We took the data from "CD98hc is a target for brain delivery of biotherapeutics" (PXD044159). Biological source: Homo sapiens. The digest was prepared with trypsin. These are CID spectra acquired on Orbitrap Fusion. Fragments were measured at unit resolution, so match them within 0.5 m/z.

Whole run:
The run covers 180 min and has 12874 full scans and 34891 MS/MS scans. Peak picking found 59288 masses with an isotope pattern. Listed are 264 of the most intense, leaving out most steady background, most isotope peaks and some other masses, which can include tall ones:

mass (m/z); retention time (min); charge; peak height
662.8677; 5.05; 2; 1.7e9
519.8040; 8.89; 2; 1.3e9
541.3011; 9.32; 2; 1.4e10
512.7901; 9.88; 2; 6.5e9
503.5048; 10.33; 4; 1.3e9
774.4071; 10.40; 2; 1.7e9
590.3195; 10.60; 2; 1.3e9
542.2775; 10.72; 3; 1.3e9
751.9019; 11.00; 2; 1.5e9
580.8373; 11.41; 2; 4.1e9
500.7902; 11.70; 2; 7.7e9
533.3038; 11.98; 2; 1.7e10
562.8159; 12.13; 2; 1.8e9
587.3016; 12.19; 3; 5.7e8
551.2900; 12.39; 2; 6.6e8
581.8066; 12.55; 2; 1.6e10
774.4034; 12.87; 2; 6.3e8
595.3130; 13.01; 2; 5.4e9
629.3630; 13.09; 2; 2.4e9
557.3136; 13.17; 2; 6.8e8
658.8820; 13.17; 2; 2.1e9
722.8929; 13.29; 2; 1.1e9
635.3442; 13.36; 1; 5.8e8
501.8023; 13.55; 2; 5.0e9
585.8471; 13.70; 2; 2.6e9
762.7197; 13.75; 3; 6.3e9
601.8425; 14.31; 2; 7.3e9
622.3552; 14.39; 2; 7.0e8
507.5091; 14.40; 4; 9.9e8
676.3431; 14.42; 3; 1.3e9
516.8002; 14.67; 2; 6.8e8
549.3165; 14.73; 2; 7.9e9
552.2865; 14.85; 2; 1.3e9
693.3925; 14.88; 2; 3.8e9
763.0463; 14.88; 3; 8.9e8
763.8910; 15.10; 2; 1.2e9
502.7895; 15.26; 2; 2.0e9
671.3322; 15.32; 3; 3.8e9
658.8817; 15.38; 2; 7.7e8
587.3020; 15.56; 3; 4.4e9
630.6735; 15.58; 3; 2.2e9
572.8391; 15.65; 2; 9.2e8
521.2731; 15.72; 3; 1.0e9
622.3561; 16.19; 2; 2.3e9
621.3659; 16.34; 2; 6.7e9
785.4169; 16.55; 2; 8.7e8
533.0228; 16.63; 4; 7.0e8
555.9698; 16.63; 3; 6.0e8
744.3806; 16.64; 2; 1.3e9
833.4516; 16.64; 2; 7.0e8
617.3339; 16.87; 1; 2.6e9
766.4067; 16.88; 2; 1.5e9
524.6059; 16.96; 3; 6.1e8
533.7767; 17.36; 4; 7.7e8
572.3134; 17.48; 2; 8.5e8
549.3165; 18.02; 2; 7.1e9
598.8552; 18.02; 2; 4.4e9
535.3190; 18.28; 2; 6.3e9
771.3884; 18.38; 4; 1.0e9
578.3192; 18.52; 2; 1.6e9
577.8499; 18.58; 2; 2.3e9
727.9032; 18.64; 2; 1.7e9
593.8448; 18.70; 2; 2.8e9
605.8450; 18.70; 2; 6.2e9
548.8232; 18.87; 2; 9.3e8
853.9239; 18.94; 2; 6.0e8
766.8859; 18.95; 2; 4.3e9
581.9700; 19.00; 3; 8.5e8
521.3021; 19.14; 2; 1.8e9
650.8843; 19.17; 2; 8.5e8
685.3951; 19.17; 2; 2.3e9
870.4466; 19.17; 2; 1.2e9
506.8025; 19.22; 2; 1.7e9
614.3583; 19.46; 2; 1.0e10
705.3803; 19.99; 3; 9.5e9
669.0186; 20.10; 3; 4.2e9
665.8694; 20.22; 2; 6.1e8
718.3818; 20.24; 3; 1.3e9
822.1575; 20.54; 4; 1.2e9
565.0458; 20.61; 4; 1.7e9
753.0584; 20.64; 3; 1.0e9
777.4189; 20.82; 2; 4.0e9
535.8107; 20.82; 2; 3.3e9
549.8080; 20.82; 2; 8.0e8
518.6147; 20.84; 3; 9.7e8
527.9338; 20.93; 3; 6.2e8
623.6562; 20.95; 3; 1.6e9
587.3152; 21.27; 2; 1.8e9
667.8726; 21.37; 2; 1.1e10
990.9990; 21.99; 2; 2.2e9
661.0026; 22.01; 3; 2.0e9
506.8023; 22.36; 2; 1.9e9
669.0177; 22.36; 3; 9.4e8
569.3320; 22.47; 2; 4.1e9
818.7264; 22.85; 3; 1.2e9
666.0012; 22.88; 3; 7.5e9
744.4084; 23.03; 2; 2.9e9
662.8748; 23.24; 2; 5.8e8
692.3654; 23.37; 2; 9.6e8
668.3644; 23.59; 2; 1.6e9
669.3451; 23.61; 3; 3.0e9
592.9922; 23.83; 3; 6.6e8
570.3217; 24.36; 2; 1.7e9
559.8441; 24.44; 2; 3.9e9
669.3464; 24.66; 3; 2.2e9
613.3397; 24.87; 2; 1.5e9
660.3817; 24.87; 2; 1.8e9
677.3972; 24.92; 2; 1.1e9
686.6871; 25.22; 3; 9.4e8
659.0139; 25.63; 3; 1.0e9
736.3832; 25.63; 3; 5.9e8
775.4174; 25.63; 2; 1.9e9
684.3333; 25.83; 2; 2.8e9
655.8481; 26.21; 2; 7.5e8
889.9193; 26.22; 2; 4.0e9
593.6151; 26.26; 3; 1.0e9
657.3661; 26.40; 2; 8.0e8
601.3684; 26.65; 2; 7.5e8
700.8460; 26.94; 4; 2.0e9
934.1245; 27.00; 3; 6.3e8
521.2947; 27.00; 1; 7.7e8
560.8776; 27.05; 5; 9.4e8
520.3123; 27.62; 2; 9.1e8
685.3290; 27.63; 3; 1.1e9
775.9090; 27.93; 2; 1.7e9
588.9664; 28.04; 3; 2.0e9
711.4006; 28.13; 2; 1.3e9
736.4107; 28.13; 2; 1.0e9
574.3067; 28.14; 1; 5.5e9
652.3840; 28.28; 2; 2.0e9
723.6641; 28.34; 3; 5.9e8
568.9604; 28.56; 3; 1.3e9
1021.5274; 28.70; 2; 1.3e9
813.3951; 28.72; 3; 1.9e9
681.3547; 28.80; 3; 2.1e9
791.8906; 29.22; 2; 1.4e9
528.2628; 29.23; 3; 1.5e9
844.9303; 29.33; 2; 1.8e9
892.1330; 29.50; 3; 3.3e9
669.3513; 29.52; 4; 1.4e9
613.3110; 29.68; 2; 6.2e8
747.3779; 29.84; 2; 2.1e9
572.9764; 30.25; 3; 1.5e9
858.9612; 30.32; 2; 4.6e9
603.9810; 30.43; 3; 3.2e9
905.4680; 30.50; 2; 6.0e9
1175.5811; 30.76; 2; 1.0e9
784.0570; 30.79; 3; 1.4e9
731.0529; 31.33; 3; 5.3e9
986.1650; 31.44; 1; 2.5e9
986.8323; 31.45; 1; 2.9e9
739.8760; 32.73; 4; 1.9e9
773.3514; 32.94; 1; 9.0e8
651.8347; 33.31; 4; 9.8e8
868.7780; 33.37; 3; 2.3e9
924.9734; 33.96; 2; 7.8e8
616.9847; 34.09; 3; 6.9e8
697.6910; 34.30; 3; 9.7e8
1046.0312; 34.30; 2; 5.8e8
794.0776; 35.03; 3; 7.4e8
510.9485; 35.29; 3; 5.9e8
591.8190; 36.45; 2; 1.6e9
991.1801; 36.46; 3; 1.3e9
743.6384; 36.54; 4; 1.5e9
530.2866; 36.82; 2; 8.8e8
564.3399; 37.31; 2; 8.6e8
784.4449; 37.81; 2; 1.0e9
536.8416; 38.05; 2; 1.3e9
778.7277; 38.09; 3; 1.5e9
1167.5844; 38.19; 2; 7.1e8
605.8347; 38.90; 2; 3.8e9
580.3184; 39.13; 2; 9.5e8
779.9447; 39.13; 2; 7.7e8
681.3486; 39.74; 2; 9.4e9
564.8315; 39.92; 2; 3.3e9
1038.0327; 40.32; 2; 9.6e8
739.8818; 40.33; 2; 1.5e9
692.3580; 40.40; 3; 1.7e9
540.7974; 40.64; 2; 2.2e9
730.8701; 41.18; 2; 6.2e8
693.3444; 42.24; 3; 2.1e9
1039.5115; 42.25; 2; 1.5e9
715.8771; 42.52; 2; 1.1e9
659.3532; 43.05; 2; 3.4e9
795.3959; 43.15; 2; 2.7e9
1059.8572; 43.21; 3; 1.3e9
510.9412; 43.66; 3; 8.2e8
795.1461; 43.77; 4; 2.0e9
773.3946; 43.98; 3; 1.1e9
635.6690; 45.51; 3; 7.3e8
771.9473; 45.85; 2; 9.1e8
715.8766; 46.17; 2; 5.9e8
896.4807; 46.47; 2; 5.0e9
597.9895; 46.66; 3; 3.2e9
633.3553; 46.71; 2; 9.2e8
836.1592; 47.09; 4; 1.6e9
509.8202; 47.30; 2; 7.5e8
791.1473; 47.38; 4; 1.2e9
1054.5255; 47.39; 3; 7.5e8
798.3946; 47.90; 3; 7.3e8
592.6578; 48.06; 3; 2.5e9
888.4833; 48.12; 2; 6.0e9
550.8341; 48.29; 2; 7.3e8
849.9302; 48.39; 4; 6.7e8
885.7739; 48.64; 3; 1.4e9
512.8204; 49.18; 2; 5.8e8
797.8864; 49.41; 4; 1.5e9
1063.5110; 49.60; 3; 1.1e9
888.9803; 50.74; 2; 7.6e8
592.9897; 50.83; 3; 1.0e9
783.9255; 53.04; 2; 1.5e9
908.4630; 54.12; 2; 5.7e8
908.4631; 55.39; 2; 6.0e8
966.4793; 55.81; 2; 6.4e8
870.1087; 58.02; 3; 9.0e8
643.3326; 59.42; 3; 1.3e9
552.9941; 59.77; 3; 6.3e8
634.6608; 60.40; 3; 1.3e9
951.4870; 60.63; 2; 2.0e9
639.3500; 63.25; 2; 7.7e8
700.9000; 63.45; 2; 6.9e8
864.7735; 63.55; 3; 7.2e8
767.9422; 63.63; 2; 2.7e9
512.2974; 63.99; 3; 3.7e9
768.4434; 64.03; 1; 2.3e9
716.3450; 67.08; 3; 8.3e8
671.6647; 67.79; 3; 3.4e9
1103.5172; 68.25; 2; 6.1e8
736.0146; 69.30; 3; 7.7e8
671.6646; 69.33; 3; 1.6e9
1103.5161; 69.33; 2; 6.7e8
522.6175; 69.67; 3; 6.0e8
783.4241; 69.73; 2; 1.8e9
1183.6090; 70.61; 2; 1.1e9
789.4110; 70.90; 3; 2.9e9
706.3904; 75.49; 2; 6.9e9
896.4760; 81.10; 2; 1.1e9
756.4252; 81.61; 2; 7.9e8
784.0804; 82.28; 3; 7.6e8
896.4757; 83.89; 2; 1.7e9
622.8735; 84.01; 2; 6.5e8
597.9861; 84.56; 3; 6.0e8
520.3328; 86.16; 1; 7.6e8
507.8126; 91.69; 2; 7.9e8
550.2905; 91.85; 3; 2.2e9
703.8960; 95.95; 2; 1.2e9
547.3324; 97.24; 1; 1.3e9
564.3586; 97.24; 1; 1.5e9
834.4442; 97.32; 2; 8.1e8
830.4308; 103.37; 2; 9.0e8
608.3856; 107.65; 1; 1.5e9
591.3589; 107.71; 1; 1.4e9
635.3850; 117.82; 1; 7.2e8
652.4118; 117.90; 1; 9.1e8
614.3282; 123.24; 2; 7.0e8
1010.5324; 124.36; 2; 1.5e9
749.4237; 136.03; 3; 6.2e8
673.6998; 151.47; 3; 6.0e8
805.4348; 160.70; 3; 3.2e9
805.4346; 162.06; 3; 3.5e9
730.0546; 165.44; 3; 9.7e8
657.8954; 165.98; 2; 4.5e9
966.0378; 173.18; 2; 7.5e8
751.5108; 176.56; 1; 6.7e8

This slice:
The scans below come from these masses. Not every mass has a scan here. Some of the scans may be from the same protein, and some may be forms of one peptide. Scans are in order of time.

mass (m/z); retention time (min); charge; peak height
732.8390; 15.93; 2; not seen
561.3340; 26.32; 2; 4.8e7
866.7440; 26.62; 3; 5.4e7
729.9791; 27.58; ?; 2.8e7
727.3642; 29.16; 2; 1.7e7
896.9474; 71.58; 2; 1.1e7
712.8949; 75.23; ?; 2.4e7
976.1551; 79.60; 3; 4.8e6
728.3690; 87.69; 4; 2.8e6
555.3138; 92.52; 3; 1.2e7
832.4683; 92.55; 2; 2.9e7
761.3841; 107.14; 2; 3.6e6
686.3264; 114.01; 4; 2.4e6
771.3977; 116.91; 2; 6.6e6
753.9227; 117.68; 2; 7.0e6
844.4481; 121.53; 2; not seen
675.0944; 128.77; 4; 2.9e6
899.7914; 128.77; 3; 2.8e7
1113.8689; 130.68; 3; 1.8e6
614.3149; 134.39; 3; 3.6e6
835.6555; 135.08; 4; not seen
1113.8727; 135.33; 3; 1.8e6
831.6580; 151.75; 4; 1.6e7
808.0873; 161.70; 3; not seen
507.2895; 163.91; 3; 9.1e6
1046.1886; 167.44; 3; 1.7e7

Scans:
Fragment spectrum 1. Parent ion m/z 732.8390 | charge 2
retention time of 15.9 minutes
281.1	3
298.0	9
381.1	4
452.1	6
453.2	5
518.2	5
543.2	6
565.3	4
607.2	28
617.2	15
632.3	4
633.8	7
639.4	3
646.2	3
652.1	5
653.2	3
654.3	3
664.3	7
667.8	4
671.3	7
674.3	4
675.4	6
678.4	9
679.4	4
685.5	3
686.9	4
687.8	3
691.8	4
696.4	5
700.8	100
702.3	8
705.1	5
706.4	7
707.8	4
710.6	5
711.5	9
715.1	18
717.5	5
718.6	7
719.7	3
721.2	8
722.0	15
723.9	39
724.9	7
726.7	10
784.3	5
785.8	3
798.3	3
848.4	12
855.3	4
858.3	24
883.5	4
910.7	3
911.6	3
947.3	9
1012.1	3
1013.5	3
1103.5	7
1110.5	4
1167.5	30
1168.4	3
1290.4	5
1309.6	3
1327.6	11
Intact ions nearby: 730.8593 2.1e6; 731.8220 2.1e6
Marked peaks: [(298.0, "b2"), (518.2, "b4"), (607.2, "y5"), (617.2, "b5"), (664.3, "y11 2+"), (702.3, "a6"), (723.9, "precursor-H2O 2+"), (848.4, "y7"), (858.3, "b7"), (947.3, "y8"), (1110.5, "y9"), (1167.5, "y10"), (1168.4, "y10 M+1"), (1290.4, "b11"), (1309.6, "y11-H2O"), (1327.6, "y11")]
Rank 1: HC[+57.0215]GYVLQPSTM[+15.9949]R [60%]; or HC[+57.0215]GYVLQP[+15.9949]STMR [35%]
Protein: 1-phosphatidylinositol 4,5-bisphosphate phosphodiesterase gamma-1 (PLCG1, P19174)

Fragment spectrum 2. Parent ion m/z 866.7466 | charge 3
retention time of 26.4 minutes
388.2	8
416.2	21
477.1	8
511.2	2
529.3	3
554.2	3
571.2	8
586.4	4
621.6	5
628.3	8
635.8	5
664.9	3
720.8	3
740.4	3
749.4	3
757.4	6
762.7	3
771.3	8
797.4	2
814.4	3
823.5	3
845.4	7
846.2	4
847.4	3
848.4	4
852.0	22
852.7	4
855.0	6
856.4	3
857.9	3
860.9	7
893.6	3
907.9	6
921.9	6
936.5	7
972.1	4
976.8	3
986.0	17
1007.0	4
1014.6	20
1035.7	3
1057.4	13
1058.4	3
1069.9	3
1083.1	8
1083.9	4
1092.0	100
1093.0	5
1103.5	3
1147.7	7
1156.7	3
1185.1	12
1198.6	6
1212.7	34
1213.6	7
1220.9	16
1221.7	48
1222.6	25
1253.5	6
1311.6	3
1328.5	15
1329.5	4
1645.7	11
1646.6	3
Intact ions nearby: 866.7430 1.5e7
Marked peaks: [(388.2, "a2"), (416.2, "b2"), (477.1, "b8 2+"), (511.2, "b3-H2O"), (554.2, "y5-NH3"), (571.2, "y5"), (586.4, "b4"), (628.3, "y6"), (635.8, "b11 2+"), (664.9, "y13 2+"), (720.8, "b13 2+"), (740.4, "b6"), (771.3, "b14 2+ or y23 3+"), (797.4, "b7"), (814.4, "y16-H2O 2+"), (823.5, "y16 2+"), (856.4, "b16 2+"), (921.9, "b17 2+"), (936.5, "b8-NH3"), (986.0, "b18 2+"), (1007.0, "y20 2+"), (1014.6, "b19 2+"), (1035.7, "y21 2+"), (1057.4, "y10"), (1058.4, "y10 M+1"), (1083.1, "y22-H2O 2+"), (1092.0, "y22 2+"), (1156.7, "y23 2+"), (1212.7, "b23 2+"), (1253.5, "b11-NH3"), (1328.5, "y13"), (1329.5, "y13 M+1"), (1645.7, "y16"), (1646.6, "y16 M+1")]
Rank 1: [+229.1629]-GEP[+15.9949]GPGGRP[+15.9949]GFP[+15.9949]GTP[+15.9949]GMQGPP[+15.9949]GER [55%]; or [+229.1629]-GEP[+15.9949]GPGGRP[+15.9949]GFP[+15.9949]GTPGM[+15.9949]QGPP[+15.9949]GER [10%]; or anything else [35%]
Protein: Collagen alpha-1(XII) chain (COL12A1, Q99715), if the peptide is right

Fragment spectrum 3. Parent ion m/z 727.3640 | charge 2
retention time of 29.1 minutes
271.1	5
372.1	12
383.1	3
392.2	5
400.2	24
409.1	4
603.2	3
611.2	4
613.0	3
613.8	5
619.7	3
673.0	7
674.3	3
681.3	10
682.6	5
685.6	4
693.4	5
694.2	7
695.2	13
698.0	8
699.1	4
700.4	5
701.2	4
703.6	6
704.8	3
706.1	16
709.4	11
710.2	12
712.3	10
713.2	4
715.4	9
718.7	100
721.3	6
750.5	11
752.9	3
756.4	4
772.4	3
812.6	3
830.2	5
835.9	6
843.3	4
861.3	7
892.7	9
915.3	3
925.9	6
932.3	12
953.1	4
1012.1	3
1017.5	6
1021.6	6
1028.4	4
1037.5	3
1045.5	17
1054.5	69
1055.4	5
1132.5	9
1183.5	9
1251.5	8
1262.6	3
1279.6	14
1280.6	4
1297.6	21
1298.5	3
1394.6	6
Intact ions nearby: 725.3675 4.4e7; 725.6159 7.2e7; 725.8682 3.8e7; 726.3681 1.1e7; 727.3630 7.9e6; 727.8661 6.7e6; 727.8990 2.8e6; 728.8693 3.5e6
Marked peaks: [(271.1, "b2"), (372.1, "a3"), (383.1, "b3-NH3"), (392.2, "y3-NH3"), (400.2, "b3"), (409.1, "y3"), (611.2, "b5"), (681.3, "b6-NH3"), (718.7, "precursor-H2O 2+"), (756.4, "y6"), (861.3, "b7"), (915.3, "b8-NH3"), (932.3, "b8"), (1017.5, "a9"), (1028.4, "b9-NH3"), (1037.5, "y9-NH3"), (1045.5, "b9"), (1054.5, "y9"), (1055.4, "y9 M+1"), (1132.5, "b10"), (1183.5, "y10"), (1251.5, "a11"), (1262.6, "b11-NH3"), (1279.6, "b11"), (1297.6, "y11"), (1298.5, "y11 M+1")]
Rank 1: RNEPNSYAISFR [99%]
Protein: 1-phosphatidylinositol 4,5-bisphosphate phosphodiesterase gamma-1 (PLCG1, P19174)

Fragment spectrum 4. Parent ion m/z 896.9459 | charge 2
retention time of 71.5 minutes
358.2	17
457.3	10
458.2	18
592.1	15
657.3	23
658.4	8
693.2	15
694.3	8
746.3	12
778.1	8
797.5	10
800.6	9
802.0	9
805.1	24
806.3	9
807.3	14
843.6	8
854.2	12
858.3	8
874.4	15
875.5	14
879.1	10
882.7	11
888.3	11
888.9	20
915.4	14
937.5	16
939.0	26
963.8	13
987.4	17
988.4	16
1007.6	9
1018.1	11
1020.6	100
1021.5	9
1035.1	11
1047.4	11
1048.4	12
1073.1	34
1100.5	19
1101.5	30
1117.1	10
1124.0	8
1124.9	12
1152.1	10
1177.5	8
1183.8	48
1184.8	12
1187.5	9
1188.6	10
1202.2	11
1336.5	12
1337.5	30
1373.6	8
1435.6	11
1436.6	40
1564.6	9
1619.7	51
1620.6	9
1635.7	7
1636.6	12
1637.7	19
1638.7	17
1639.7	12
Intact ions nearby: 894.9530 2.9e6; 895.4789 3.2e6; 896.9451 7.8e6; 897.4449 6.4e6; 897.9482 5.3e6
Marked peaks: [(358.2, "b1"), (457.3, "b2"), (693.2, "y6"), (694.3, "y6 M+1"), (746.3, "b4"), (806.3, "y7"), (874.4, "b5"), (987.4, "b6"), (1047.4, "y9"), (1100.5, "b7"), (1187.5, "b8"), (1336.5, "y11"), (1373.6, "b10"), (1435.6, "y12")]
Rank 1: [+229.1629]-QVC[+57.0215]EQLISGQ[+0.9840]MNR [65%]; or [+229.1629]-QVC[+57.0215]EQ[+0.9840]LISGQMNR [10%]; or [+229.1629]-QVC[+57.0215]EQLISGQMN[+0.9840]R [5%]; or anything else [20%]
Protein: Collagen alpha-1(XII) chain (COL12A1, Q99715), if the peptide is right

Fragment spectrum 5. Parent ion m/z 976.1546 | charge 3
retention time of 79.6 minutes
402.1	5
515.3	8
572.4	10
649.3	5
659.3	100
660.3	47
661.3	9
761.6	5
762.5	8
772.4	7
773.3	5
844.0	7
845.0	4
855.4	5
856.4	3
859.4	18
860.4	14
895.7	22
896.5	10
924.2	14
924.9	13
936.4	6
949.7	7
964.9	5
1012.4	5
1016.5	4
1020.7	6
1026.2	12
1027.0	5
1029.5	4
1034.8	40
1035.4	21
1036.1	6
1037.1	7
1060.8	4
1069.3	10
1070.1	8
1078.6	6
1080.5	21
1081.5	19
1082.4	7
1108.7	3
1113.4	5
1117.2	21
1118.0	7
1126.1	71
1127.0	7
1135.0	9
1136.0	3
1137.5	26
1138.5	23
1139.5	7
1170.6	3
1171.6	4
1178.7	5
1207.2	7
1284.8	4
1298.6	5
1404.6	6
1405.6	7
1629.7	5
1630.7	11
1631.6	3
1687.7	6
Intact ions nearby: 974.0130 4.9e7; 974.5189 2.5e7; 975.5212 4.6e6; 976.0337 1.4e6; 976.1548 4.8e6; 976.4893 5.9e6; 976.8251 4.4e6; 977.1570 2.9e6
Marked peaks: [(402.1, "b2"), (515.3, "b3"), (572.4, "b4 or y11 2+"), (649.3, "y13 2+"), (659.3, "y6"), (660.3, "y6 M+1"), (772.4, "y7"), (844.0, "b16 2+"), (855.4, "b7"), (856.4, "b7 M+1"), (859.4, "y8"), (895.7, "y18 2+"), (924.2, "y19 2+"), (1012.4, "y10-NH3"), (1029.5, "y10"), (1034.8, "b20 2+"), (1080.5, "b9"), (1135.0, "b22 2+"), (1137.5, "b10"), (1138.5, "b10 M+1"), (1404.6, "b13"), (1629.7, "b15")]
Rank 1: [+229.1629]-GDIGP[+15.9949]P[+15.9949]GPQGPP[+15.9949]GPQGPNGLSIP[+15.9949]GEQGR [35%]; or anything else [65%]
Protein: Collagen alpha-1(XII) chain (COL12A1, Q99715), if the peptide is right

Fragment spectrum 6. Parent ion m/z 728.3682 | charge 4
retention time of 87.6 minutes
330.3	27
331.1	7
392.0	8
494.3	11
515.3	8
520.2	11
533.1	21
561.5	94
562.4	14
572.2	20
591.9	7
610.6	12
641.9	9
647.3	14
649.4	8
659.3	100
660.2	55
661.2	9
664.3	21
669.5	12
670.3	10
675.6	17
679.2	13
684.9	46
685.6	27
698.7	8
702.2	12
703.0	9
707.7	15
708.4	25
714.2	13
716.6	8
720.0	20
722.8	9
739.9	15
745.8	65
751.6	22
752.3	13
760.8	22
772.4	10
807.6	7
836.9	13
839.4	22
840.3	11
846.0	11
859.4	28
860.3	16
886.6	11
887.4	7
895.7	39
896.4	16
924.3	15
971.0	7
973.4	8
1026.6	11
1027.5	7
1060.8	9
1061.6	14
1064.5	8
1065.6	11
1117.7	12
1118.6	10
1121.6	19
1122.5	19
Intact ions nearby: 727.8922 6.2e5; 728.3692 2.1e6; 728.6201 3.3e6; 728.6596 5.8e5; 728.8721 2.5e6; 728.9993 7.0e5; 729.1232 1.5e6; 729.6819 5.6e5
Marked peaks: [(330.3, "y6 2+"), (561.5, "b10 2+"), (572.2, "b4"), (649.4, "y13 2+"), (659.3, "y6"), (660.2, "y6 M+1"), (669.5, "b5"), (772.4, "y7"), (807.6, "b15 2+"), (839.4, "b7"), (840.3, "b7 M+1"), (859.4, "y8"), (860.3, "y8 M+1"), (895.7, "y18 2+"), (1026.6, "b20 2+"), (1064.5, "b9"), (1117.7, "b22-H2O 2+"), (1121.6, "y23 2+ or b10")]
Rank 1: [+229.1629]-GDIGPP[+15.9949]GPQGPP[+15.9949]GPQGPNGLSIP[+15.9949]GEQGR [35%]; or anything else [65%]
Protein: Collagen alpha-1(XII) chain (COL12A1, Q99715), if the peptide is right

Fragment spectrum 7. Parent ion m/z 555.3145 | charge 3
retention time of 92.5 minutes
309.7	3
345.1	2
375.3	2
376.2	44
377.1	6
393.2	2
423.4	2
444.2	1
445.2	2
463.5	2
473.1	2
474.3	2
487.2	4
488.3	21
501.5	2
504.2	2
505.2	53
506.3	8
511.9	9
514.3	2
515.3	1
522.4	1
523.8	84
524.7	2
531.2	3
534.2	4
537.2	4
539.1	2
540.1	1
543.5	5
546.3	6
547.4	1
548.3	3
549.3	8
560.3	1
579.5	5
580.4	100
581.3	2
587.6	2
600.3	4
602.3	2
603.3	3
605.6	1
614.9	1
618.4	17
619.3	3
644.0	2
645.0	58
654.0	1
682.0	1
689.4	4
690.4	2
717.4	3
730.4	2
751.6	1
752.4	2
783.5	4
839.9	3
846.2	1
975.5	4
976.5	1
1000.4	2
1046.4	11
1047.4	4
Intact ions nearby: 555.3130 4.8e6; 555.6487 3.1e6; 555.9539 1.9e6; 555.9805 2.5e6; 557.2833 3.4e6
Marked peaks: [(309.7, "y3 2+"), (376.2, "y1"), (377.1, "y1 M+1"), (487.2, "y2-H2O"), (488.3, "b6 2+ or y2-NH3"), (505.2, "y2"), (506.3, "y2 M+1"), (523.8, "b7 2+"), (531.2, "y7 2+"), (580.4, "b8 2+"), (600.3, "y3-H2O"), (603.3, "b3"), (618.4, "y3"), (619.3, "y3 M+1"), (645.0, "b9 2+"), (689.4, "y4"), (690.4, "y4 M+1"), (717.4, "b4"), (975.5, "b6"), (976.5, "b6 M+1"), (1046.4, "b7"), (1047.4, "b7 M+1")]
Rank 1: [+229.1629]-YPINEEALEK[+229.1629] [99%]
Protein: 1-phosphatidylinositol 4,5-bisphosphate phosphodiesterase gamma-1 (PLCG1, P19174)

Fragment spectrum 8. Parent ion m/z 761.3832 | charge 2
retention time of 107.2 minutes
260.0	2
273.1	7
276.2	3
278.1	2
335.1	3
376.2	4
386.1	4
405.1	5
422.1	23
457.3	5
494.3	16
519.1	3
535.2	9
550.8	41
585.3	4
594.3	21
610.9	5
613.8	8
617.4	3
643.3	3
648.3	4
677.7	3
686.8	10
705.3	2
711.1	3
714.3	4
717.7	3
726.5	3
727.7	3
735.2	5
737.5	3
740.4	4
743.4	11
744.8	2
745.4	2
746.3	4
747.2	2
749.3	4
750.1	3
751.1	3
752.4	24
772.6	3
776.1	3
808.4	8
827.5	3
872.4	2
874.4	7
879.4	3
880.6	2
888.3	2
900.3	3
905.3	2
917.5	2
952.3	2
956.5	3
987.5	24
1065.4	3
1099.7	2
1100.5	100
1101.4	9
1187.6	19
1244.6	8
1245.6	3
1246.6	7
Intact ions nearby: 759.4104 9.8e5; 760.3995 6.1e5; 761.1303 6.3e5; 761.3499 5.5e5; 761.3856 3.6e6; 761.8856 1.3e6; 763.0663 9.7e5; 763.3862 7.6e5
Marked peaks: [(260.0, "y2-H2O"), (278.1, "y2"), (335.1, "y3"), (405.1, "y4-NH3"), (422.1, "y4"), (457.3, "b2"), (535.2, "y5"), (617.4, "b3"), (648.3, "y6"), (746.3, "b4"), (747.2, "b4 M+1"), (752.4, "precursor-H2O 2+"), (874.4, "b5"), (905.3, "y8"), (987.5, "b6"), (1065.4, "y9"), (1100.5, "b7"), (1101.4, "b7 M+1"), (1187.6, "b8"), (1244.6, "b9"), (1245.6, "b9 M+1")]
Rank 1: [+229.1629]-QVC[+57.0215]EQLISGQM [99%]
Protein: Collagen alpha-1(XII) chain (COL12A1, Q99715)

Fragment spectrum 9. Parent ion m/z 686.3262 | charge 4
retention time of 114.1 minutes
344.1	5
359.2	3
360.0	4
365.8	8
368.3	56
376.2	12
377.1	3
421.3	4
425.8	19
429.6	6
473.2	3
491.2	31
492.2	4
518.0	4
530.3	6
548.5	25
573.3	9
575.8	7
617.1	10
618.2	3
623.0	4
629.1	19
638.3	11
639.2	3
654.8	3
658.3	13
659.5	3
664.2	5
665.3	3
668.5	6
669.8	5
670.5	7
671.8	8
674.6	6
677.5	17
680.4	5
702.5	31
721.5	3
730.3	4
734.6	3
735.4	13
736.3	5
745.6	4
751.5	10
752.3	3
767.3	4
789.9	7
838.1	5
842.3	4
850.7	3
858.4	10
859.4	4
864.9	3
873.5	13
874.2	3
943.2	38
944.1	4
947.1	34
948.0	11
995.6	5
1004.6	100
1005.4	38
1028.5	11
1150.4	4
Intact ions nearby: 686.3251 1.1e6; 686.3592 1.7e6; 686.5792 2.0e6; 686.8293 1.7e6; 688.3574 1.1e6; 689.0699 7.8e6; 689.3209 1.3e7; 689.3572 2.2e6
Marked peaks: [(368.3, "y4 2+"), (376.2, "y1"), (377.1, "y1 M+1"), (425.8, "y5 2+"), (473.2, "y2-H2O"), (491.2, "y2"), (492.2, "y2 M+1"), (617.1, "b5"), (618.2, "b5 M+1"), (638.3, "y3"), (639.2, "y3 M+1"), (702.5, "b18 3+"), (730.3, "b6"), (735.4, "y4"), (736.3, "y4 M+1"), (751.5, "b19 3+"), (858.4, "b7"), (859.4, "b7 M+1"), (873.5, "b15 2+"), (943.2, "y14 2+"), (947.1, "b16 2+"), (1004.6, "b17 2+")]
Rank 1: HC[+57.0215]GYVLQPSTMRDEAFDPFDK[+229.1629] [99%]
Protein: 1-phosphatidylinositol 4,5-bisphosphate phosphodiesterase gamma-1 (PLCG1, P19174)

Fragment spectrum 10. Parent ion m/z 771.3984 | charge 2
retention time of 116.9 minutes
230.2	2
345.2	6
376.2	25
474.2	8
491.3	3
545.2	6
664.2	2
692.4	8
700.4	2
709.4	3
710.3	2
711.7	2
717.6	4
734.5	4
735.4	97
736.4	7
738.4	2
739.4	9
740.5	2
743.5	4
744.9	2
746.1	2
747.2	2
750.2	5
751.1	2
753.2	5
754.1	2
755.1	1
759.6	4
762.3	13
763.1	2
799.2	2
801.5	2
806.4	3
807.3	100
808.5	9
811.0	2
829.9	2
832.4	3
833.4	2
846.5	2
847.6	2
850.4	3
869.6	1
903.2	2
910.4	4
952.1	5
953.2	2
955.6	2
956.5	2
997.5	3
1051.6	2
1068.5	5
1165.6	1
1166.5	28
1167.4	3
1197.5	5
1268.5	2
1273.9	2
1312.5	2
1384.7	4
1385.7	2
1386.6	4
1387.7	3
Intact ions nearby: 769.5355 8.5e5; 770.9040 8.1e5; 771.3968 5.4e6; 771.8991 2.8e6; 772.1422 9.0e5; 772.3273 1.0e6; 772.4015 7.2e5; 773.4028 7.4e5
Against scan 9, this peptide measures about 1200.49 Da lighter. The peaks in common include scan 9's y1, y2 and y4.
Marked peaks: [(345.2, "b1"), (376.2, "y1"), (474.2, "b2"), (491.3, "y2"), (545.2, "b3"), (664.2, "a4"), (692.4, "b4"), (735.4, "y4"), (736.4, "y4 M+1"), (762.3, "precursor-H2O 2+"), (807.3, "b5"), (808.5, "b5 M+1"), (832.4, "y5-H2O"), (850.4, "y5"), (997.5, "y6"), (1068.5, "y7"), (1166.5, "b8"), (1167.4, "b8 M+1"), (1197.5, "y8")]
Rank 1: [+229.1629]-DEAFDPFDK[+229.1629] [99%]
Protein: 1-phosphatidylinositol 4,5-bisphosphate phosphodiesterase gamma-1 (PLCG1, P19174)

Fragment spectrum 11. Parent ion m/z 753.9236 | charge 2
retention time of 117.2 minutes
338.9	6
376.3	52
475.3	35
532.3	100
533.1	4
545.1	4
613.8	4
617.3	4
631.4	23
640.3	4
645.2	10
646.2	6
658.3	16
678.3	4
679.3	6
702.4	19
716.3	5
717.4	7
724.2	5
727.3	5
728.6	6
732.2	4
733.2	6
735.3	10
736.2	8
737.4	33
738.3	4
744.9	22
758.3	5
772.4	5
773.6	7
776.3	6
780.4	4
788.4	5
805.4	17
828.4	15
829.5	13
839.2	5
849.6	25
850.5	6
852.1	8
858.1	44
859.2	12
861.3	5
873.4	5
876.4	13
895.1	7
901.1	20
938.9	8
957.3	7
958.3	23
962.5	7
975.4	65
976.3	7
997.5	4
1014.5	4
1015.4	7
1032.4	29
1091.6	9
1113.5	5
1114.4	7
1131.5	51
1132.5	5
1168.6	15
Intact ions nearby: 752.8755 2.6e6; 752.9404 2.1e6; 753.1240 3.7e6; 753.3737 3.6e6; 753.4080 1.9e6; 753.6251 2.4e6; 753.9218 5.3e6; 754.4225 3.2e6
Marked peaks: [(376.3, "y1"), (475.3, "y2"), (532.3, "y3"), (545.1, "b5"), (631.4, "y4"), (640.3, "b6-H2O"), (658.3, "b6"), (702.4, "y5"), (744.9, "precursor-H2O 2+"), (788.4, "b7-NH3"), (805.4, "b7"), (849.6, "y6"), (850.5, "y6 M+1"), (876.4, "b8"), (957.3, "b9-H2O"), (958.3, "b9-NH3"), (962.5, "y7"), (975.4, "b9"), (976.3, "b9 M+1"), (1014.5, "b10-H2O"), (1015.4, "b10-NH3"), (1032.4, "b10"), (1091.6, "y8"), (1113.5, "b11-H2O"), (1114.4, "b11-NH3"), (1131.5, "b11"), (1132.5, "b11 M+1")]
Rank 1: NSDVEIFAVGVK[+229.1629] [99%]
Protein: Collagen alpha-1(XII) chain (COL12A1, Q99715)

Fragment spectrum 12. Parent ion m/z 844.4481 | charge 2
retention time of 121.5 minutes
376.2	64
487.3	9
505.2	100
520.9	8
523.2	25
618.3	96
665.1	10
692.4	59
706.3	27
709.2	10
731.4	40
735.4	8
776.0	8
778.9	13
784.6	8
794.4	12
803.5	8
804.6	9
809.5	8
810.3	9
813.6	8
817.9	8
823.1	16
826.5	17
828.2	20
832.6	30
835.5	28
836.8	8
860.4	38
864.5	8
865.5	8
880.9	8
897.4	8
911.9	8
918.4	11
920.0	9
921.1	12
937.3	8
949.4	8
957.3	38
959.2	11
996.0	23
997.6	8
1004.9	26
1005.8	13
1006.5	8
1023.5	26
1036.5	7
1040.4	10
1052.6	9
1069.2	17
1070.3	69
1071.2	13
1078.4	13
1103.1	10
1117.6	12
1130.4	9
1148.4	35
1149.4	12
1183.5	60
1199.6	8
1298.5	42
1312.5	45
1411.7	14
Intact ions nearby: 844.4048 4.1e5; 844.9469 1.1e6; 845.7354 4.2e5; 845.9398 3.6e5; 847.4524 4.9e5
Marked peaks: [(376.2, "y1"), (505.2, "y2"), (618.3, "y3"), (665.1, "b5"), (706.3, "y9 2+"), (731.4, "y4"), (810.3, "b6-H2O"), (828.2, "b6"), (835.5, "precursor-H2O 2+"), (860.4, "y5"), (957.3, "b7"), (1023.5, "y6"), (1070.3, "b8"), (1071.2, "b8 M+1"), (1183.5, "y7"), (1298.5, "y8"), (1312.5, "b10"), (1411.7, "y9")]
Rank 1: IYIDC[+57.0215]YEIIEK[+229.1629] [99%]
Protein: Collagen alpha-1(XII) chain (COL12A1, Q99715)

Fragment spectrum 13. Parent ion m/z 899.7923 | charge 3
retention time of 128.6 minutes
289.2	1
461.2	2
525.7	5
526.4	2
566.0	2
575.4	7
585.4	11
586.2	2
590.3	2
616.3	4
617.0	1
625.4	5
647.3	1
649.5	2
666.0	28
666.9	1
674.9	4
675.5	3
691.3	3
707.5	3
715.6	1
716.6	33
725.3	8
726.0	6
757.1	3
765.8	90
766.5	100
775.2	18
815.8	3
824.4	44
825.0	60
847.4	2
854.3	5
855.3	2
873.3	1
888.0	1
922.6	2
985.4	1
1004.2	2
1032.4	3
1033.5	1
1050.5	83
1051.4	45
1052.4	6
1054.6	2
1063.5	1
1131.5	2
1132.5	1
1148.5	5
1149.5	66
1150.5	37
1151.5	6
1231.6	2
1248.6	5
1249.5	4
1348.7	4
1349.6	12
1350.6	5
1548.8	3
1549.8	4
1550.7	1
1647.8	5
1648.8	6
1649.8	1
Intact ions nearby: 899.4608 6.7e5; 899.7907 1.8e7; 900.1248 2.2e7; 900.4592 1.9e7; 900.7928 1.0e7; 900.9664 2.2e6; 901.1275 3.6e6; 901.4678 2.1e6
Marked peaks: [(461.2, "y5"), (525.7, "y10 2+"), (575.4, "y11 2+"), (585.4, "b3"), (586.2, "b3 M+1"), (666.0, "b10-H2O 2+ or y13-H2O 2+"), (675.5, "y13 2+"), (691.3, "y7"), (716.6, "b11-H2O 2+"), (765.8, "b12-H2O 2+"), (775.2, "b12 2+ or y15 2+"), (824.4, "b13 2+"), (854.3, "y8"), (855.3, "y8 M+1"), (985.4, "b7"), (1032.4, "y10-H2O"), (1033.5, "y10-H2O M+1"), (1050.5, "y10"), (1051.4, "y10 M+1"), (1148.5, "b8"), (1149.5, "y11"), (1150.5, "y11 M+1"), (1248.6, "y12"), (1348.7, "b10"), (1349.6, "y13"), (1350.6, "y13 M+1"), (1548.8, "b12"), (1549.8, "y15"), (1550.7, "y15 M+1"), (1647.8, "b13"), (1648.8, "b13 M+1")]
Rank 1: [+229.1629]-NLQPDTSYTVTVVPVYTEGDGGR [99%]
Protein: Collagen alpha-1(XII) chain (COL12A1, Q99715)

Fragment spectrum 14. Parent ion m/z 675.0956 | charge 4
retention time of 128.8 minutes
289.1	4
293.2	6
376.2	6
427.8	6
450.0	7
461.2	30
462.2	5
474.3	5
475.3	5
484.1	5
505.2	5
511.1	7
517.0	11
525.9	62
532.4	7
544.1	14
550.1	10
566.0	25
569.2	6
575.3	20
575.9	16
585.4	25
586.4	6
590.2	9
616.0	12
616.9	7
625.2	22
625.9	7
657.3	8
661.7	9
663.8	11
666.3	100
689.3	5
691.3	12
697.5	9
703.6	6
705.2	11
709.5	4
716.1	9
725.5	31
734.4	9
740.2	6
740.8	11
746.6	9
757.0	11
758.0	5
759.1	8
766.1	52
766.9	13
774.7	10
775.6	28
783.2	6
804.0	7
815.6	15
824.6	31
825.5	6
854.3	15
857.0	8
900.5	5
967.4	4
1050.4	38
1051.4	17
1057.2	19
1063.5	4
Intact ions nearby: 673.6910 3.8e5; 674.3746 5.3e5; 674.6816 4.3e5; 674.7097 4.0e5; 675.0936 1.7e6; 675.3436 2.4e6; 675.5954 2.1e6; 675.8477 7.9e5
Same neutral mass as scan 13, in a different charge state and at about the same time. Recurring here: that scan's b3, b13 2+, y5, y7, y8, y10, y10 2+ and y11 2+.
Marked peaks: [(289.1, "y3"), (427.8, "y8 2+"), (461.2, "y5"), (462.2, "y5 M+1"), (525.9, "y10 2+"), (575.3, "y11 2+"), (585.4, "b3"), (586.4, "b3 M+1"), (590.2, "y6"), (625.2, "y12 2+ or b9 2+"), (666.3, "y13-H2O 2+"), (691.3, "y7"), (725.5, "b11 2+"), (766.1, "b12-H2O 2+"), (775.6, "y15 2+"), (815.6, "b13-H2O 2+"), (824.6, "b13 2+"), (854.3, "y8"), (857.0, "y16 2+"), (900.5, "y17 2+"), (967.4, "b7-H2O"), (1050.4, "y10"), (1051.4, "y10 M+1"), (1057.2, "y20 2+")]
Rank 1: [+229.1629]-NLQPDTSYTVTVVPVYTEGDGGR [99%]
Protein: Collagen alpha-1(XII) chain (COL12A1, Q99715)

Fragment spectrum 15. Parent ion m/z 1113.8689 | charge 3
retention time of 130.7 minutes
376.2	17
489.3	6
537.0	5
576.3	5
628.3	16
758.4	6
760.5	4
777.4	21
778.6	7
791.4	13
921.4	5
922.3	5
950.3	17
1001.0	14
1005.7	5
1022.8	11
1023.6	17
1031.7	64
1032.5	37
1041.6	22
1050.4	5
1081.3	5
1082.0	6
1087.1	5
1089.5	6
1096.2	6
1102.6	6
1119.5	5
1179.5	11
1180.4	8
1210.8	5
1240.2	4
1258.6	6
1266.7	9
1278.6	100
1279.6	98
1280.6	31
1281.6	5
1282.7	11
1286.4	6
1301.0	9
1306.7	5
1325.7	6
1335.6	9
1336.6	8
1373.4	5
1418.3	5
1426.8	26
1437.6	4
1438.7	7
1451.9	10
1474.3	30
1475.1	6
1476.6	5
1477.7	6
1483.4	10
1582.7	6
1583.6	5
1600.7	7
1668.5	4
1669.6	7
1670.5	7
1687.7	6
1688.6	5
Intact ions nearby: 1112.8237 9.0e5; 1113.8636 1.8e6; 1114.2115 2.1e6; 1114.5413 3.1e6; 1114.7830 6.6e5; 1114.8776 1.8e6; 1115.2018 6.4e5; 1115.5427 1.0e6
Marked peaks: [(376.2, "y1"), (489.3, "y2"), (576.3, "y3"), (758.4, "b6"), (760.5, "y5-NH3"), (777.4, "y5"), (778.6, "y5 M+1"), (1022.8, "y16-H2O 2+ or y16-NH3 2+"), (1031.7, "y16 2+"), (1050.4, "b8"), (1119.5, "y8"), (1179.5, "b9"), (1180.4, "b9 M+1"), (1278.6, "b10"), (1279.6, "b10 M+1"), (1325.7, "b22 2+"), (1335.6, "y10"), (1336.6, "y10 M+1"), (1476.6, "b12"), (1477.7, "b12 M+1")]
Rank 1: [+229.1629]-LAEGSAYEEVPTSMM[+15.9949]YSENDISNSIK[+229.1629] [50%]; or [+229.1629]-LAEGSAYEEVPTSM[+15.9949]MYSENDISNSIK[+229.1629] [50%]
Protein: 1-phosphatidylinositol 4,5-bisphosphate phosphodiesterase gamma-1 (PLCG1, P19174)

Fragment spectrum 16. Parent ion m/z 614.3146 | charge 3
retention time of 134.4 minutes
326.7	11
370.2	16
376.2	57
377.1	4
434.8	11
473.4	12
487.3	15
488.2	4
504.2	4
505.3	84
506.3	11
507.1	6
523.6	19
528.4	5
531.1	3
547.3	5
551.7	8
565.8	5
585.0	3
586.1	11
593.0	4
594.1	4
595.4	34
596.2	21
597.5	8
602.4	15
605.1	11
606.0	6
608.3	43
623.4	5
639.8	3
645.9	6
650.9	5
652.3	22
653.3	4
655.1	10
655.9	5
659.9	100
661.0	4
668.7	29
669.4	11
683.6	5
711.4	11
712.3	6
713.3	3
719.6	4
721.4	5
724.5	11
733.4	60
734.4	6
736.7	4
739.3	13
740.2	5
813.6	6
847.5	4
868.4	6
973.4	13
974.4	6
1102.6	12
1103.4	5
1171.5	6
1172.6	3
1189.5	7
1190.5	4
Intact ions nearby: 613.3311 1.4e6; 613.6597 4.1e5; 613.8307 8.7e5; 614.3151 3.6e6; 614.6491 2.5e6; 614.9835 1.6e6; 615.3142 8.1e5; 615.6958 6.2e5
Marked peaks: [(326.7, "y3 2+"), (370.2, "y4 2+"), (376.2, "y1"), (377.1, "y1 M+1"), (434.8, "y5 2+"), (487.3, "b8 2+ or y2-H2O"), (505.3, "y2"), (506.3, "y2 M+1"), (551.7, "b9 2+"), (565.8, "y7 2+"), (586.1, "b10-H2O 2+"), (595.4, "b10 2+"), (608.3, "precursor-H2O 3+"), (623.4, "y8 2+"), (652.3, "y3"), (653.3, "y3 M+1"), (659.9, "b11-H2O 2+"), (668.7, "b11 2+"), (711.4, "b6"), (712.3, "b6 M+1"), (721.4, "y4-H2O"), (724.5, "b12-H2O 2+"), (733.4, "b12 2+"), (739.3, "y4"), (740.2, "y4 M+1"), (868.4, "y5"), (973.4, "b8"), (974.4, "b8 M+1"), (1102.6, "b9"), (1103.4, "b9 M+1"), (1189.5, "b10"), (1190.5, "b10 M+1")]
Rank 1: HVFIVDDFESFEK[+229.1629] [99%]
Protein: Collagen alpha-1(XII) chain (COL12A1, Q99715)

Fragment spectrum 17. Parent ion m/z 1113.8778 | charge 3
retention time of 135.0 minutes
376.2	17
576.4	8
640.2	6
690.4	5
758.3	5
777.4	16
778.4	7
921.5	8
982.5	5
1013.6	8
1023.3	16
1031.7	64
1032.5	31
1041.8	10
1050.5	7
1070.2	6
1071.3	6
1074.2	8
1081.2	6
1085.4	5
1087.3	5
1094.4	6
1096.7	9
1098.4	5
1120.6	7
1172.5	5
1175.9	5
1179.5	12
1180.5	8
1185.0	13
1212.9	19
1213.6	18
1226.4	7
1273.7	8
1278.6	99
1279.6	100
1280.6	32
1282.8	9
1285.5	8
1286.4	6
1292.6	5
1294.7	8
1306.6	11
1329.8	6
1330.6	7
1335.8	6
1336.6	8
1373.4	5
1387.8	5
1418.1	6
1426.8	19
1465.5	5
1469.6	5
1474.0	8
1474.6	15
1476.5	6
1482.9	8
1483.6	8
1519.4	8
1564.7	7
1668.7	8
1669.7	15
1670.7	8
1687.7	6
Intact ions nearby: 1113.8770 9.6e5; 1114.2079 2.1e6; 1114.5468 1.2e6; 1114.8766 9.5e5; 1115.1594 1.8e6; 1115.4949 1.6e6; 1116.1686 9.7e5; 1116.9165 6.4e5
Marked peaks: [(376.2, "y1"), (576.4, "y3"), (690.4, "y4"), (758.3, "b6"), (777.4, "y5"), (778.4, "y5 M+1"), (921.5, "b7"), (1031.7, "y16 2+"), (1050.5, "b8"), (1081.2, "y17 2+"), (1179.5, "b9"), (1180.5, "b9 M+1"), (1278.6, "b10"), (1335.8, "y10"), (1474.0, "b25-H2O 2+ or b25-NH3 2+")]
Rank 1: [+229.1629]-LAEGSAYEEVPTSM[+15.9949]MYSENDISNSIK[+229.1629] [45%]; or [+229.1629]-LAEGSAYEEVPTSMM[+15.9949]YSENDISNSIK[+229.1629] [45%]
Protein: 1-phosphatidylinositol 4,5-bisphosphate phosphodiesterase gamma-1 (PLCG1, P19174)

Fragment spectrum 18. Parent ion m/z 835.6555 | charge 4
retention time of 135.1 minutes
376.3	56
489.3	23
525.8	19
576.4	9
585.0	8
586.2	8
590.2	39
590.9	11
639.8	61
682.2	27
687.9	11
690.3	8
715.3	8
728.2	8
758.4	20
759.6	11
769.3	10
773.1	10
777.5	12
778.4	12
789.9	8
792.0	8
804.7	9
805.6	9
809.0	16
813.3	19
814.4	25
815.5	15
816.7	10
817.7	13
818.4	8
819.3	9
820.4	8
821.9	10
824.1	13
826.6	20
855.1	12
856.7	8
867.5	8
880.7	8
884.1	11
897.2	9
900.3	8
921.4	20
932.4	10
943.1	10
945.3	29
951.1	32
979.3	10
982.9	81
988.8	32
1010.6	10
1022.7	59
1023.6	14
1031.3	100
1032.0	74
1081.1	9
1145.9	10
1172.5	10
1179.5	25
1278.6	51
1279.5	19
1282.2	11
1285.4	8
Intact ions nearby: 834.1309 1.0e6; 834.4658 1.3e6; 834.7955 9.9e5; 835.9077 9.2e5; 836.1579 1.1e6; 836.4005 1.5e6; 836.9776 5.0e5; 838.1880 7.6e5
Marked peaks: [(376.3, "y1"), (489.3, "y2"), (576.4, "y3"), (590.2, "b9 2+"), (639.8, "b10 2+"), (690.3, "y4"), (758.4, "b6"), (759.6, "b6 M+1"), (777.5, "y5"), (921.4, "b7 or b15 2+"), (932.4, "y14 2+"), (982.9, "y15 2+"), (1031.3, "y16 2+"), (1081.1, "y17 2+"), (1179.5, "b9"), (1278.6, "b10"), (1279.5, "b10 M+1"), (1282.2, "b21 2+")]
Rank 1: [+229.1629]-LAEGSAYEEVPTSM[+15.9949]MYSENDISNSIK[+229.1629] [70%]; or [+229.1629]-LAEGSAYEEVPTSMM[+15.9949]YSENDISNSIK[+229.1629] [25%]
Protein: 1-phosphatidylinositol 4,5-bisphosphate phosphodiesterase gamma-1 (PLCG1, P19174)

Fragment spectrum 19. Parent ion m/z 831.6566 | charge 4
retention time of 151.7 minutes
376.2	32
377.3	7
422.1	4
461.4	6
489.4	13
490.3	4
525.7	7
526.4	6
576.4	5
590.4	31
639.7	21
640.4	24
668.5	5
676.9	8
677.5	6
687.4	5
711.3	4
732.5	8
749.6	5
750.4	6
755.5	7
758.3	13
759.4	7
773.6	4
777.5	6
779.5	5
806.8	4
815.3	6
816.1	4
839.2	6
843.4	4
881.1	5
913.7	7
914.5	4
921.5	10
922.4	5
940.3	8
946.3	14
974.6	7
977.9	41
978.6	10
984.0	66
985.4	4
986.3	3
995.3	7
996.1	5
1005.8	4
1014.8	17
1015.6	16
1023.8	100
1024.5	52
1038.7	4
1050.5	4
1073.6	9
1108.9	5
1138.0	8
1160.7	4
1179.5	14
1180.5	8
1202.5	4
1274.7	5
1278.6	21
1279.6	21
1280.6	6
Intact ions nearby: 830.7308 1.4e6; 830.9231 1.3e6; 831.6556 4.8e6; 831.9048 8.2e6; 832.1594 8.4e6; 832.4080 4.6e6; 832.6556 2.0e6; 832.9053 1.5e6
Marked peaks: [(376.2, "y1"), (377.3, "y1 M+1"), (489.4, "y2"), (490.3, "y2 M+1"), (576.4, "y3"), (590.4, "b9 2+"), (639.7, "b10 2+"), (687.4, "b5"), (758.3, "b6"), (777.5, "y5"), (881.1, "y13 2+"), (921.5, "b7"), (922.4, "b7 M+1"), (1023.8, "y16 2+"), (1050.5, "b8"), (1179.5, "b9"), (1180.5, "b9 M+1"), (1278.6, "b10"), (1279.6, "b10 M+1")]
Rank 1: [+229.1629]-LAEGSAYEEVPTSMMYSENDISNSIK[+229.1629] [99%]
Protein: 1-phosphatidylinositol 4,5-bisphosphate phosphodiesterase gamma-1 (PLCG1, P19174)

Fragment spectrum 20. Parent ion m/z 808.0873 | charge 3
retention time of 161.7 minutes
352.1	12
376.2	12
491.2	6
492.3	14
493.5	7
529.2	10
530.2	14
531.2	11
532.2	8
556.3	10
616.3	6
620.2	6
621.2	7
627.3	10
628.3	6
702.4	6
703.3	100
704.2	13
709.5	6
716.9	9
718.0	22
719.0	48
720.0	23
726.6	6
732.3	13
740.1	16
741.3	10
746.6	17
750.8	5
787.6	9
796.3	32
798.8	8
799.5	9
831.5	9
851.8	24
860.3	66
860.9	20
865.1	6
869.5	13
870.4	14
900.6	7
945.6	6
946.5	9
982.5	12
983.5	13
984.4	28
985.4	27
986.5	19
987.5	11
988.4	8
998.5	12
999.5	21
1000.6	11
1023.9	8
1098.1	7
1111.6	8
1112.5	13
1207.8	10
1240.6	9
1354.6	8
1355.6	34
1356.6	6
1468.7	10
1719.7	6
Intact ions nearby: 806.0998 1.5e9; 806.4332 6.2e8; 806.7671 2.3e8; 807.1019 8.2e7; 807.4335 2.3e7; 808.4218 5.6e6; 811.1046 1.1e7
Marked peaks: [(376.2, "y1"), (703.3, "y4"), (704.2, "y4 M+1"), (740.1, "b13 2+"), (787.6, "b14-H2O 2+"), (796.3, "b14 2+"), (831.5, "y5"), (860.3, "b15 2+"), (1023.9, "b18 2+"), (1098.1, "y17 2+"), (1719.7, "b15")]
Rank 1: NLPEDAIHTMIENLQPETK[+229.1629] [75%]; or anything else [25%]
Protein: Collagen alpha-1(XII) chain (COL12A1, Q99715), if the peptide is right

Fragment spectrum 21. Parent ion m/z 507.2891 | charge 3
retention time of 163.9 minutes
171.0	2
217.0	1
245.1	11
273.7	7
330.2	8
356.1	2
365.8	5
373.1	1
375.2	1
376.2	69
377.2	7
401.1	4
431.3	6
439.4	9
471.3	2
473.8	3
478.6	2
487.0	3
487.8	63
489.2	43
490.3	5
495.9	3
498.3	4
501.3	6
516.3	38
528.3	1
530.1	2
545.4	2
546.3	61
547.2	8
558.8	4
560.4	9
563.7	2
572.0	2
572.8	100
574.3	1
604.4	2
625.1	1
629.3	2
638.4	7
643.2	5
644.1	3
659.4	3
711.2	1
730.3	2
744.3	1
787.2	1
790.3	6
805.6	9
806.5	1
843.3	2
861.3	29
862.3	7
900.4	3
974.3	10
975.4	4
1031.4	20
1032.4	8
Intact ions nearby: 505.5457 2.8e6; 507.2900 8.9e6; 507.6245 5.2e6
Marked peaks: [(245.1, "b2 or y2 2+"), (273.7, "y3 2+"), (330.2, "y4 2+"), (365.8, "y5 2+"), (376.2, "y1"), (377.2, "y1 M+1"), (401.1, "b4"), (439.4, "y6 2+"), (471.3, "y2-H2O"), (487.8, "b9 2+"), (489.2, "y2"), (490.3, "y2 M+1"), (495.9, "y7 2+"), (516.3, "b10 2+"), (530.1, "b5"), (546.3, "y3"), (547.2, "y3 M+1"), (560.4, "y8 2+"), (572.8, "b11 2+"), (638.4, "y10 2+"), (643.2, "b6"), (659.4, "y4"), (730.3, "y5"), (790.3, "b7"), (843.3, "b8-H2O"), (861.3, "b8"), (862.3, "b8 M+1"), (974.3, "b9"), (975.4, "b9 M+1"), (1031.4, "b10"), (1032.4, "b10 M+1")]
Rank 1: DEGVELFAIGIK[+229.1629] [99%]
Protein: Collagen alpha-1(XII) chain (COL12A1, Q99715)

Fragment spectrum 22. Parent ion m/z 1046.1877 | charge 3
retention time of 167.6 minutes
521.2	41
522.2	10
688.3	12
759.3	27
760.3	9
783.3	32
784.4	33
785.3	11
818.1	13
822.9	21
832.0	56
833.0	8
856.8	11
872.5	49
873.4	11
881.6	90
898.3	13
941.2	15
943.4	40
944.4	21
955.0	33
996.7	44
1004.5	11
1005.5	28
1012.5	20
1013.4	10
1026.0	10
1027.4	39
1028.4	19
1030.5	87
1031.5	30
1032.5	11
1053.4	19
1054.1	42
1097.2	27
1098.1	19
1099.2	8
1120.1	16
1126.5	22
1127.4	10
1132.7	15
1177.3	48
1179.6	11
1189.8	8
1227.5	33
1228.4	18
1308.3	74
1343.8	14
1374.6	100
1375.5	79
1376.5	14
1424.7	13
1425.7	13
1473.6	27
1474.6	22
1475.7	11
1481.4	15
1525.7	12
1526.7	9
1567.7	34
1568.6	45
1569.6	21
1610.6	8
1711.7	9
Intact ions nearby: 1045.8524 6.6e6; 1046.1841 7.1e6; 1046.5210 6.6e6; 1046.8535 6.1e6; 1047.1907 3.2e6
Marked peaks: [(521.2, "y4"), (522.2, "y4 M+1"), (688.3, "b4"), (759.3, "b5"), (760.3, "b5 M+1"), (783.3, "y6"), (822.9, "b14-H2O 2+"), (832.0, "b14 2+"), (856.8, "y14 2+"), (872.5, "b6"), (873.4, "b6 M+1"), (881.6, "b15 2+"), (898.3, "y7"), (943.4, "b7"), (944.4, "b7 M+1"), (955.0, "b16 2+"), (1012.5, "b8-H2O"), (1013.4, "b8-H2O M+1"), (1027.4, "y8"), (1028.4, "y8 M+1"), (1030.5, "b8"), (1031.5, "b8 M+1"), (1053.4, "y18 2+"), (1097.2, "y19 2+"), (1126.5, "y9"), (1127.4, "y9 M+1"), (1132.7, "y20 2+"), (1177.3, "b20 2+"), (1227.5, "y10"), (1228.4, "y10 M+1"), (1308.3, "b22 2+"), (1343.8, "b23 2+"), (1374.6, "y11"), (1375.5, "y11 M+1"), (1424.7, "b12"), (1425.7, "b12 M+1"), (1473.6, "y12"), (1474.6, "y12 M+1"), (1481.4, "b25 2+"), (1525.7, "b13"), (1526.7, "b13 M+1"), (1610.6, "y13"), (1711.7, "y14")]
Rank 1: [+229.1629]-SELEAIASPPAETHVFTVEDFDAFQR as its M+1 isotope [90%]
Protein: Collagen alpha-1(XII) chain (COL12A1, Q99715)

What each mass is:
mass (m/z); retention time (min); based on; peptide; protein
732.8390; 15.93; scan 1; HC[+57.0215]GYVLQPSTM[+15.9949]R (site uncertain); PLCG1
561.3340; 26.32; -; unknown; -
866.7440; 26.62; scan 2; [+229.1629]-GEP[+15.9949]GPGGRP[+15.9949]GFP[+15.9949]GTP[+15.9949]GMQGPP[+15.9949]GER (uncertain); COL12A1, if the peptide is right
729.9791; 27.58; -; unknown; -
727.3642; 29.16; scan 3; RNEPNSYAISFR; PLCG1
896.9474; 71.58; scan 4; [+229.1629]-QVC[+57.0215]EQLISGQ[+0.9840]MNR (uncertain); COL12A1, if the peptide is right
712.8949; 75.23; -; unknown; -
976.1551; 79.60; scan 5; [+229.1629]-GDIGP[+15.9949]P[+15.9949]GPQGPP[+15.9949]GPQGPNGLSIP[+15.9949]GEQGR (only a guess); COL12A1, if the peptide is right
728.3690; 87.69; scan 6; [+229.1629]-GDIGPP[+15.9949]GPQGPP[+15.9949]GPQGPNGLSIP[+15.9949]GEQGR (only a guess); COL12A1, if the peptide is right
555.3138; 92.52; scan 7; [+229.1629]-YPINEEALEK[+229.1629]; PLCG1
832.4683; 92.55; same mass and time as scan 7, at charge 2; [+229.1629]-YPINEEALEK[+229.1629]; PLCG1
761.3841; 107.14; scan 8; [+229.1629]-QVC[+57.0215]EQLISGQM; COL12A1
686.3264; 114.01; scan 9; HC[+57.0215]GYVLQPSTMRDEAFDPFDK[+229.1629]; PLCG1
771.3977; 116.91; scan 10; [+229.1629]-DEAFDPFDK[+229.1629]; PLCG1
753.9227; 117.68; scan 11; NSDVEIFAVGVK[+229.1629]; COL12A1
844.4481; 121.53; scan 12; IYIDC[+57.0215]YEIIEK[+229.1629]; COL12A1
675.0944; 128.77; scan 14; [+229.1629]-NLQPDTSYTVTVVPVYTEGDGGR; COL12A1
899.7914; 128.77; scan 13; [+229.1629]-NLQPDTSYTVTVVPVYTEGDGGR; COL12A1
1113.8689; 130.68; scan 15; [+229.1629]-LAEGSAYEEVPTSMM[+15.9949]YSENDISNSIK[+229.1629] (site uncertain); PLCG1
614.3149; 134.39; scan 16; HVFIVDDFESFEK[+229.1629]; COL12A1
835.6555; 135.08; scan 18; [+229.1629]-LAEGSAYEEVPTSM[+15.9949]MYSENDISNSIK[+229.1629] (site uncertain); PLCG1
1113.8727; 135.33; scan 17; [+229.1629]-LAEGSAYEEVPTSM[+15.9949]MYSENDISNSIK[+229.1629] (site uncertain); PLCG1
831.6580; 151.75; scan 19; [+229.1629]-LAEGSAYEEVPTSMMYSENDISNSIK[+229.1629]; PLCG1
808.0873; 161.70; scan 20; NLPEDAIHTMIENLQPETK[+229.1629] (uncertain); COL12A1, if the peptide is right
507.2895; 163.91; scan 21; DEGVELFAIGIK[+229.1629]; COL12A1
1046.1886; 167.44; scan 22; [+229.1629]-SELEAIASPPAETHVFTVEDFDAFQR as its M+1 isotope; COL12A1

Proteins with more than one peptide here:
- Scans 1, 3, 7, 9, 10, 15, 17, 18 and 19: 6 peptides of 1-phosphatidylinositol 4,5-bisphosphate phosphodiesterase gamma-1 (PLCG1, P19174). These scans cover residues 466-491, 696-707, 754-763 and 1059-1079 of its 1290 residues.
- Scans 8, 11, 12, 13, 14, 16, 21 and 22: 7 peptides of Collagen alpha-1(XII) chain (COL12A1, Q99715). These scans cover residues 566-577, 582-607, 1325-1336, 1902-1924, 2479-2491, 2662-2672 and 2910-2920 of its 3063 residues. Scans 2, 4, 5, 6 and 20 may belong here too.